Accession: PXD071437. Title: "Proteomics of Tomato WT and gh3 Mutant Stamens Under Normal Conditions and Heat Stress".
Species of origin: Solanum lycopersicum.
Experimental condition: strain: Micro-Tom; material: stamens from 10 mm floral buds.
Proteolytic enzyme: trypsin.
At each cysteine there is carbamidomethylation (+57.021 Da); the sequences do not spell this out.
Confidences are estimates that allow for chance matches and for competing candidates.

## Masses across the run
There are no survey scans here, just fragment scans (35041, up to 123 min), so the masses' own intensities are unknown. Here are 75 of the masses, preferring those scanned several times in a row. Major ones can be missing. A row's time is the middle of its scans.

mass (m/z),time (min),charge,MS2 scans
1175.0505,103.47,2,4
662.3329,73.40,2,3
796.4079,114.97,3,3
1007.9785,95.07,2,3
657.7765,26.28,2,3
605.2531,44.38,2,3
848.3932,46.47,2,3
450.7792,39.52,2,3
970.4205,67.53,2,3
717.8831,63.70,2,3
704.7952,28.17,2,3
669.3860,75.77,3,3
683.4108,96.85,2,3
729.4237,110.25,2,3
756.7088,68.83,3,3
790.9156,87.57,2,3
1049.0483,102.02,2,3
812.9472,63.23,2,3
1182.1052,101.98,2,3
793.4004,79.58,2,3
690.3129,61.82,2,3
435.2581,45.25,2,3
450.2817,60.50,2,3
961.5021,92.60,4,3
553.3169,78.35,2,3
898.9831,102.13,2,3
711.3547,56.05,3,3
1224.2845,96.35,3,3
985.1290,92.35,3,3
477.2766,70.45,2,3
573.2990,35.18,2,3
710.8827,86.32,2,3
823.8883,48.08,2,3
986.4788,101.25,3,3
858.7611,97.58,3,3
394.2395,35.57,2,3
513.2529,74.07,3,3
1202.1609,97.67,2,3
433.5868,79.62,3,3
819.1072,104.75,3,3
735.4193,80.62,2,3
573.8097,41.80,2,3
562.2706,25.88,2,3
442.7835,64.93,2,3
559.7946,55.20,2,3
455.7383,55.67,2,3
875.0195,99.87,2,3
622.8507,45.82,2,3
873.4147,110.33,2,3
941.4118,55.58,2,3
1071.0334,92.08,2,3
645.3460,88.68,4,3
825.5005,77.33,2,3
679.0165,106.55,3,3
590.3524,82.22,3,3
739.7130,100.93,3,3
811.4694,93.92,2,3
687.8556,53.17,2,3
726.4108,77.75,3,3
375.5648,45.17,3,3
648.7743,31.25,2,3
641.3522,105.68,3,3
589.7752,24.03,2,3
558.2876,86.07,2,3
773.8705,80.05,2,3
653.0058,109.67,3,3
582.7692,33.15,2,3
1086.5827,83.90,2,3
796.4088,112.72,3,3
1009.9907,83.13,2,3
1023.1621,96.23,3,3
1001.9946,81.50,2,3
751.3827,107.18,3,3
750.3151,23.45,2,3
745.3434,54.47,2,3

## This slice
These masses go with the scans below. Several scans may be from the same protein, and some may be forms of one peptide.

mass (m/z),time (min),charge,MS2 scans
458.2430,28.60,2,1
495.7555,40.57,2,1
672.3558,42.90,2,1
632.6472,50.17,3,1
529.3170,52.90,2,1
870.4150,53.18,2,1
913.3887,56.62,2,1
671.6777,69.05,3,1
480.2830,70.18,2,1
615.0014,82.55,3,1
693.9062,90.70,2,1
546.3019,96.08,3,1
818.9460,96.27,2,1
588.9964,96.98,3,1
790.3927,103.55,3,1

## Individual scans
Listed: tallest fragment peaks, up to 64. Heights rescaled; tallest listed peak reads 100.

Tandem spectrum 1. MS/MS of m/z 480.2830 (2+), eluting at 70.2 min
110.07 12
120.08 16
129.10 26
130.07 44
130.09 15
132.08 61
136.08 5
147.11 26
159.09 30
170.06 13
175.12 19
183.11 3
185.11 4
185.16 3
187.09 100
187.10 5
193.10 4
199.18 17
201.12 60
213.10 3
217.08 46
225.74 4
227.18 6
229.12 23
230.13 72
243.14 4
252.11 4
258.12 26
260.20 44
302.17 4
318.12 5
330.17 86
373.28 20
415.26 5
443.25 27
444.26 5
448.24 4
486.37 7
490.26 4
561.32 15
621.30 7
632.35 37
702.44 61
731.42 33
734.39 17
Top hit: AWSEIILK (fairly high)
Source protein: Xylulose kinase (LOC101244576, A0A3Q7G5T4)
Peak identities: int SEI 330.17; a2 230.13; y6 702.44; y2 260.20; imm(W) 159.09; int SEII 443.25; b2 258.12; y1-H2O 129.10; y1 147.11; y3 373.28; y1-NH3 130.09; y4 486.37

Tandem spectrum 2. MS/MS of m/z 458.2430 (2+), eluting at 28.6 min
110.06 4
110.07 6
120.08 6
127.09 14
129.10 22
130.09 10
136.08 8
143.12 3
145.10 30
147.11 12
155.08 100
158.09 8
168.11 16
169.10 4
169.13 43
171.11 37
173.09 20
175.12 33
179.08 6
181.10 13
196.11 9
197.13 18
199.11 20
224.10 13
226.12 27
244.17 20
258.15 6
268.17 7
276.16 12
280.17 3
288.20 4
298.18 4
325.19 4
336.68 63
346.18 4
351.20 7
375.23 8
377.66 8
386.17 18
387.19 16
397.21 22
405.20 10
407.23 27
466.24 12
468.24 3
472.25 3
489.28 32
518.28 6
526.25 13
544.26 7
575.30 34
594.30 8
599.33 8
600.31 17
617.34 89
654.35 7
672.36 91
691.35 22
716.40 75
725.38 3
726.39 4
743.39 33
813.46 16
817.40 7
Top hit: ATAPGLEEK (high)
Source protein: Xylulose kinase (LOC101244576, A0A3Q7G5T4)
Peak identities: b2-H2O 155.08; y6 672.36; y6++ 336.68; y5 575.30; y7 743.39; a2 145.10; b3-H2O 226.12; y1-H2O 129.10; int PGLE 397.21; b2 173.09; y3-H2O 387.19; int PGLEE 526.25; y2 276.16; y1 147.11; y3 405.20; y1-NH3 130.09; int PGL 268.17; y2-H2O 258.15; y4 518.28; y7-H2O 725.38
Probable second peptide in the scan: TPVQNSLR [z=2] - y1 175.12; b2 199.11; y2 288.20; b3 298.18; y3 375.23; y4 489.28; y5 617.34; y6 716.40; y7 813.46

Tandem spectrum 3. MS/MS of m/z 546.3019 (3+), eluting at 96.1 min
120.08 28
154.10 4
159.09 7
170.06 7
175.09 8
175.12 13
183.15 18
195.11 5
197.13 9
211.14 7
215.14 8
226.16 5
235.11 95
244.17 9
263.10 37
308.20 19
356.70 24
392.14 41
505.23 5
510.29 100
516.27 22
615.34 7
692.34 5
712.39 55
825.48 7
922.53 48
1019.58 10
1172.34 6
Top hit: DFEILPPLPVGFHR (high)
Source protein: Xylulose kinase (LOC101244576, A0A3Q7G5T4)
Peak identities: y9++ 510.29; a2 235.11; y6 712.39; y8 922.53; b3 392.14; b2 263.10; imm(F) 120.08; y6++ 356.70; y4 516.27; int LPP 308.20; int LP-CO 183.15; y1 175.12; y9 1019.58; int PV 197.13; y7 825.48; int LP 211.14; y5 615.34; b4 505.23; int PP 195.11

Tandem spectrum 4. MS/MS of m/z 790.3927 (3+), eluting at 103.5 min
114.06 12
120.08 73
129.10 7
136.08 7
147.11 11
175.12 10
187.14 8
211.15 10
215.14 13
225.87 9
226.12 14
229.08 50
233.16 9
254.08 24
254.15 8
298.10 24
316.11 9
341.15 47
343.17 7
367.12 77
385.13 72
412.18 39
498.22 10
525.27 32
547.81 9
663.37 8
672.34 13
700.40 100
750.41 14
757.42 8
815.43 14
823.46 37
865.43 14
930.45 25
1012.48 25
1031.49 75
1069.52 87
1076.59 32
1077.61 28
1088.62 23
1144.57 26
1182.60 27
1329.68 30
Top hit: (ac)-ADSSLPQDALFLGFDSSTQSLK (fairly high)
Source protein: Xylulose kinase (LOC101244576, A0A3Q7G5T4)
Peak identities: y10 1069.52; imm(F) 120.08; b4-H2O 385.13; b2 229.08; int PQD 341.15; int PQDA 412.18; int PQDAL 525.27; y12 1329.68; y11 1182.60; y9 1012.48; b3-H2O 298.10; y8 865.43; y7 750.41; int PQDALF 672.34; b1 114.06; y1 147.11; b5-H2O 498.22; b3 316.11; y6 663.37; y1-H2O 129.10

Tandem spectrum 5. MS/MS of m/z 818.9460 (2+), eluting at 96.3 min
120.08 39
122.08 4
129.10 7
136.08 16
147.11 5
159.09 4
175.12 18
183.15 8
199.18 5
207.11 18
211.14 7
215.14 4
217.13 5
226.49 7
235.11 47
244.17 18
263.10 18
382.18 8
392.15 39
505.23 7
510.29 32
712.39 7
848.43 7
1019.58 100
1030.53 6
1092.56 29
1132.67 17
The same neutral mass as scan 3, at another charge and at about the same time. The peaks in common include that scan's b2, b3, b4, y1, y6, y9 and y9++.
Top hit: DFEILPPLPVGFHR (fairly high)
Source protein: Xylulose kinase (LOC101244576, A0A3Q7G5T4)
Peak identities: y9 1019.58; a2 235.11; b3 392.15; imm(F) 120.08; y9++ 510.29; y1 175.12; b2 263.10; y10 1132.67; int LP-CO 183.15; b4 505.23; y6 712.39; int LP 211.14

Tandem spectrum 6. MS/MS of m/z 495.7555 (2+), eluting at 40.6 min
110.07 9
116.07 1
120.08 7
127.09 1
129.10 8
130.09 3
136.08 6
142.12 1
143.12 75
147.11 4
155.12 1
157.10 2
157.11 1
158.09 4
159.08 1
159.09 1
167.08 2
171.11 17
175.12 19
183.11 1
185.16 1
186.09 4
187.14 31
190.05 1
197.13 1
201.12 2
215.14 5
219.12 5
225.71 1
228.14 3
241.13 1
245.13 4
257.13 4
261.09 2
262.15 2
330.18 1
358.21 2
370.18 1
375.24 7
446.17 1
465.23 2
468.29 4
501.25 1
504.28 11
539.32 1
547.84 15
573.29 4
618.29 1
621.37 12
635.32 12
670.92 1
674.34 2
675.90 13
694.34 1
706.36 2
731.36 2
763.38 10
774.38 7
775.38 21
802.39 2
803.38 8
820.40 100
Top hit: AVGGAMELSR (high)
Source protein: Xylulose kinase (LOC101244576, A0A3Q7G5T4)
Peak identities: y8 820.40; a2 143.12; y1 175.12; b2 171.11; y5 635.32; y4 504.28; y7 763.38; int VG-CO 129.10; y8-NH3 803.38; y3 375.24; int GGA 186.09; y2-NH3 245.13; y1-NH3 158.09; b3 228.14; y6 706.36; y2 262.15; y3-NH3 358.21; y8-H2O 802.39; int LS 201.12; int VG 157.10; int ME 261.09; int LS-H2O 183.11; y5-NH3 618.29; y1-H2O 157.11

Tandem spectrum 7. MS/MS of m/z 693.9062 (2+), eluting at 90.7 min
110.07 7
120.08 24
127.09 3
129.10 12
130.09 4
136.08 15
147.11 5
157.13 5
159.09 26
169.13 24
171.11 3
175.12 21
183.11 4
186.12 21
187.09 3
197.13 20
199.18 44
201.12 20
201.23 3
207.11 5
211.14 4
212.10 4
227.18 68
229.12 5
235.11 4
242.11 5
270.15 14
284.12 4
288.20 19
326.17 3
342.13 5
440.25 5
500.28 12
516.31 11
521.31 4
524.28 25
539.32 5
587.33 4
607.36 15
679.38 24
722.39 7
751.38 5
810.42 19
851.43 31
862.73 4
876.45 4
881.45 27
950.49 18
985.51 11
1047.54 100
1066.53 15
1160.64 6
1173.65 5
Top hit: ILLPVEDYIVGR (high)
Source protein: Pescadillo homolog (LOC101257580, A0A3Q7HD34)
Peak identities: y9 1047.54; b2 227.18; a2 199.18; y7 851.43; y9++ 524.28; int PV-CO 169.13; y1 175.12; int VE-CO 201.12; int PV 197.13; y8 950.49; y5 607.36; imm(Y) 136.08; y6 722.39; y10 1160.64; int VE 229.12; int LP 211.14; int PVE 326.17

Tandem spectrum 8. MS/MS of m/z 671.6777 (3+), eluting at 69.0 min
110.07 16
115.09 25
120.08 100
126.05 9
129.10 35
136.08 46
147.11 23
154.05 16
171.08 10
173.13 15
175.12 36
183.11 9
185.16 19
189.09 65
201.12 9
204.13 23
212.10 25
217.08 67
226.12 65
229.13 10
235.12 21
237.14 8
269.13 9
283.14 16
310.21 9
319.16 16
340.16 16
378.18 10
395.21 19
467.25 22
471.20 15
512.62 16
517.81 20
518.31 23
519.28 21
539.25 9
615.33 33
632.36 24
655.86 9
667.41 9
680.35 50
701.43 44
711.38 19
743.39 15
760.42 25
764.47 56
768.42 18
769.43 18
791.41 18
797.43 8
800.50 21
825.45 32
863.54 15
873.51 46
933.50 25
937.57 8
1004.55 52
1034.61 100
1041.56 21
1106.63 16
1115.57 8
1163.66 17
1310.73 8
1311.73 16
Top hit: SEFGGPQFEPHVTVVGAVR (high)
Source protein: Cyclic phosphodiesterase (A0A3Q7FD24)
Peak identities: y10 1034.61; imm(F) 120.08; b2 217.08; a2 189.09; y7 701.43; y1 175.12; y16++ 825.45; int GGP 212.10; y10++ isotope 518.31; y8 800.50; y10++ 517.81; y13-NH3++ 711.38; y14++ 768.42; y11 1163.66; imm(H) 110.07; int GPQ 283.14; int GGPQ 340.16; y12++ 655.86; y12 1310.73

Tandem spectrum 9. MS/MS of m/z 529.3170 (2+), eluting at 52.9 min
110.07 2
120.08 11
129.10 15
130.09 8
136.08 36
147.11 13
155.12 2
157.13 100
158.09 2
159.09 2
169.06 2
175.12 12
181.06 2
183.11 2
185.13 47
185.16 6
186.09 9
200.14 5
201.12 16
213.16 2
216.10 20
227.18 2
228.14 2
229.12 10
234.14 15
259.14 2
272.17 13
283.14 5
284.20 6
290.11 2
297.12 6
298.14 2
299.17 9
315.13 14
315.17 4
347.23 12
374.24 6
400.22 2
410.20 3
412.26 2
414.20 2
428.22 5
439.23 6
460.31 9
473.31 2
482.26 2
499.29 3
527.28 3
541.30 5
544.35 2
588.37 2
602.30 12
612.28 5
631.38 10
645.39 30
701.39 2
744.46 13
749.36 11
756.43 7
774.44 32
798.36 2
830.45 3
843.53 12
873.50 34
Top hit: AIVEGQLLSK (high)
Source protein: Xylulose kinase (LOC101244576, A0A3Q7G5T4)
Peak identities: a2 157.13; b2 185.13; y8 873.50; y7 774.44; y6 645.39; int LS 201.12; y1-H2O 129.10; y2 234.14; int EGQ 315.13; y1 147.11; y3 347.23; int VE 229.12; int GQ 186.09; int GQL 299.17; y4 460.31; y1-NH3 130.09; y7-H2O 756.43; int EGQ-H2O 297.12; int IV-CO 185.16; b3 284.20; int EGQL 428.22; int VEGQ 414.20; int GQ-CO 158.09; int IV 213.16; int LL 227.18; int GQLL 412.26; int LS-H2O 183.11; y5 588.37

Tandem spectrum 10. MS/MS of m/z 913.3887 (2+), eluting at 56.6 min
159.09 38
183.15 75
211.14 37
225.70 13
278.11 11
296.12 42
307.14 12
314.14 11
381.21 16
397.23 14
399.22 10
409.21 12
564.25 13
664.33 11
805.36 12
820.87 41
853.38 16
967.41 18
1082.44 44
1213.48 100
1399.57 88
Top hit: ESPIWMDNSTTEQCK (high)
Source protein: Xylulose kinase (LOC101244576, A0A3Q7G5T4)
Peak identities: y10 1213.48; y11 1399.57; int PI-CO 183.15; y9 1082.44; b3-H2O 296.12; imm(W) 159.09; int PI 211.14; y8 967.41; y7 853.38; int PIW 397.23; y4 564.25; y13++ 805.36; b4-H2O 409.21; y2 307.14; b3 314.14

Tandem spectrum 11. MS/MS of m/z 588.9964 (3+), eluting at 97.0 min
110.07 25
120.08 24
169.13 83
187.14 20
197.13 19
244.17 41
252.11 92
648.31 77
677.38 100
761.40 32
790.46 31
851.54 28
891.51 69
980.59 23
Top hit: HNPDLALLTINFLQR (fairly high)
Source protein: Beta-adaptin-like protein (G8Z247)
Peak identities: y5 677.38; b2 252.11; b6 648.31; y7 891.51; b7 761.40; y6 790.46; imm(H) 110.07; imm(F) 120.08

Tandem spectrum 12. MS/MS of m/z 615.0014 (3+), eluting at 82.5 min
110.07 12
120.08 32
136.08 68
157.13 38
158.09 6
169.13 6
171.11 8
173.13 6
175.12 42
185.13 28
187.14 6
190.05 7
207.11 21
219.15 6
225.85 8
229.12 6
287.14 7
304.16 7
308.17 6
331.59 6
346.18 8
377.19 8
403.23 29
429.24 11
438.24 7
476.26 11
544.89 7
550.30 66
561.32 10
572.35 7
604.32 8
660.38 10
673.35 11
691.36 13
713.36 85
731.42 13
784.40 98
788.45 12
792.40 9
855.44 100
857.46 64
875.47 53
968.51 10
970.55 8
Top hit: LAPAHAVAGSIAAYFVER (high)
Source protein: Xylulose kinase (LOC101244576, A0A3Q7G5T4)
Peak identities: y7 855.44; y6 784.40; y5 713.36; imm(Y) 136.08; y4 550.30; b10-H2O 857.46; b10 875.47; y1 175.12; a2 157.13; imm(F) 120.08; y3 403.23; b2 185.13; b8 731.42; b9 788.45; imm(H) 110.07; b10-H2O++ 429.24; int PAHAV 476.26; b6 561.32; b7 660.38; b11-H2O 970.55; int APAH 377.19; int AV 171.11; b10++ 438.24; y2 304.16; y2-NH3 287.14; y1-NH3 158.09; int VE 229.12; int HAV 308.17

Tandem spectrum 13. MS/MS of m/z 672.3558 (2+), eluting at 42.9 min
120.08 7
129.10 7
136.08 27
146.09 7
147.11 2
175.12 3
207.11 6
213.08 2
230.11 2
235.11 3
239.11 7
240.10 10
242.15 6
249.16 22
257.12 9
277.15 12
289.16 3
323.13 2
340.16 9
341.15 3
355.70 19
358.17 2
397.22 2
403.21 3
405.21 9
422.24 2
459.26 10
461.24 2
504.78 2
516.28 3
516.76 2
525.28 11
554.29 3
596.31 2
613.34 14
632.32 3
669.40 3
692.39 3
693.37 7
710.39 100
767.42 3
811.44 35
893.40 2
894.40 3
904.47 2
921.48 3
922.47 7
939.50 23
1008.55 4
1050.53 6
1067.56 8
Top hit: YLQQTPPLNGGR (high)
Source protein: Xylulose kinase (LOC101244576, A0A3Q7G5T4)
Peak identities: y7 710.39; y8 811.44; imm(Y) 136.08; y9 939.50; a2 249.16; y7++ 355.70; y6 613.34; b2 277.15; y10-H2O++ 525.28; int QQT-H2O 340.16; b3 405.21; int QQ 257.12; y10 1067.56; y7-NH3 693.37; y9-NH3 922.47; y10-NH3 1050.53; int LQ 242.15; y4 403.21; y3 289.16; y5 516.28; y1 175.12; y9-H2O 921.48; y6-NH3 596.31; y8-H2O++ 397.22; int QQT 358.17; int PPLN 422.24; int QT 230.11

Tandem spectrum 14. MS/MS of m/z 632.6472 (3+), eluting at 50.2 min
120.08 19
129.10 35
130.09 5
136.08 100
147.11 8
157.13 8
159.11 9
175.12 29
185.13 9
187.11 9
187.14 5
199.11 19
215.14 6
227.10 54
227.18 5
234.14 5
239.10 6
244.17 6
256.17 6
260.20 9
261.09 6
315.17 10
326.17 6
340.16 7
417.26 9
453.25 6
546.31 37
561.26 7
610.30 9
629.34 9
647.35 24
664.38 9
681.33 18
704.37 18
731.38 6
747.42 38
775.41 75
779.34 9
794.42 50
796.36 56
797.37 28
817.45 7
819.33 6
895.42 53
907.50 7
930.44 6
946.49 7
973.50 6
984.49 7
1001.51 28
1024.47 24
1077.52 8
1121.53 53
Top hit: RLFETQPEVYNNTER (high)
Source protein: Xylulose kinase (LOC101244576, A0A3Q7G5T4)
Peak identities: imm(Y) 136.08; b6 775.41; y6 796.36; int PE 227.10; y9 1121.53; y7 895.42; a6 747.42; b4 546.31; y1 175.12; b8 1001.51; y8 1024.47; b5 647.35; int PE-CO 199.11; imm(F) 120.08; b5-H2O++ 315.17; b3 417.26; y6-NH3 779.34; b5-H2O 629.34; b8-NH3 984.49; y9++ 561.26; int PEV 326.17

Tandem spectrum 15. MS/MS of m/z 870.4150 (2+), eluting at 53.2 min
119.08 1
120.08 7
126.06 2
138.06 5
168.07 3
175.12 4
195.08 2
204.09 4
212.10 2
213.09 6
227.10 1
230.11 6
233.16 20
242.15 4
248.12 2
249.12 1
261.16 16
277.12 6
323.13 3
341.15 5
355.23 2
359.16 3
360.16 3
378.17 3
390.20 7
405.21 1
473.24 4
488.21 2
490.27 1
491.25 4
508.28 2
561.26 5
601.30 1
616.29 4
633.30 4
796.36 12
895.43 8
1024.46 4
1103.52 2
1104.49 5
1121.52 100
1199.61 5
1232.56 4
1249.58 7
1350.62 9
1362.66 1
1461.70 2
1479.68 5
Relative to scan 14, this peptide measures about 156.10 Da lighter. The peaks in common include that scan's y1, y6, y7, y8, y9 and y9++. Moved by the same mass: scan 14's b3 to 261.16 (b2 here), b4 to 390.20 (b3 here), b5 to 491.25 (b4 here).
Top hit: LFETQPEVYNNTER (high)
Source protein: Xylulose kinase (LOC101244576, A0A3Q7G5T4)
Peak identities: y9 1121.52; a2 233.16; b2 261.16; y6 796.36; y11 1350.62; y7 895.43; imm(F) 120.08; b3 390.20; y10 1249.58; int TQ 230.11; int FE 277.12; y12 1479.68; y9-NH3 1104.49; int ETQ-H2O 341.15; y9++ 561.26; y1 175.12; b4-H2O 473.24; y5 633.30; y10-NH3 1232.56; b4 491.25; y8 1024.46; y10-H2O++ 616.29; int FET-H2O 360.16; int ETQ 359.16; int FET 378.17; y9-H2O 1103.52; int TQ-H2O 212.10; b5-H2O 601.30; int PE 227.10; y3 405.21; int FE-CO 249.12

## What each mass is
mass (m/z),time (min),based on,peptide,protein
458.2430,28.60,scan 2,ATAPGLEEK,Xylulose kinase (A0A3Q7G5T4)
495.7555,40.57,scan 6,AVGGAMELSR,Xylulose kinase (A0A3Q7G5T4)
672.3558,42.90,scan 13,YLQQTPPLNGGR,Xylulose kinase (A0A3Q7G5T4)
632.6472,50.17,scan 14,RLFETQPEVYNNTER,Xylulose kinase (A0A3Q7G5T4)
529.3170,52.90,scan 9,AIVEGQLLSK,Xylulose kinase (A0A3Q7G5T4)
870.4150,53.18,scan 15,LFETQPEVYNNTER,Xylulose kinase (A0A3Q7G5T4)
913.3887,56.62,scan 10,ESPIWMDNSTTEQCK,Xylulose kinase (A0A3Q7G5T4)
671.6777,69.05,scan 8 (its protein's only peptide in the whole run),SEFGGPQFEPHVTVVGAVR,Cyclic phosphodiesterase (A0A3Q7FD24) (rests on one peptide)
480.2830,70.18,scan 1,AWSEIILK,Xylulose kinase (A0A3Q7G5T4)
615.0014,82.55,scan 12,LAPAHAVAGSIAAYFVER,Xylulose kinase (A0A3Q7G5T4)
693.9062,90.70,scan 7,ILLPVEDYIVGR,Pescadillo homolog (A0A3Q7HD34)
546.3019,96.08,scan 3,DFEILPPLPVGFHR,Xylulose kinase (A0A3Q7G5T4)
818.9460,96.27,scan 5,DFEILPPLPVGFHR,Xylulose kinase (A0A3Q7G5T4)
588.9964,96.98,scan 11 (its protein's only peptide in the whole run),HNPDLALLTINFLQR,Beta-adaptin-like protein (G8Z247) (rests on one peptide)
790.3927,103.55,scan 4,(ac)-ADSSLPQDALFLGFDSSTQSLK,Xylulose kinase (A0A3Q7G5T4)

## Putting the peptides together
- Scans 1, 2, 3, 4, 5, 6, 9, 10, 12, 13, 14 and 15: 11 peptides of Xylulose kinase (LOC101244576, A0A3Q7G5T4). These scans cover residues 2-23, 137-151, 156-165, 182-196, 232-248, 252-269, 366-377, 384-397 and 427-436 of its 559 residues.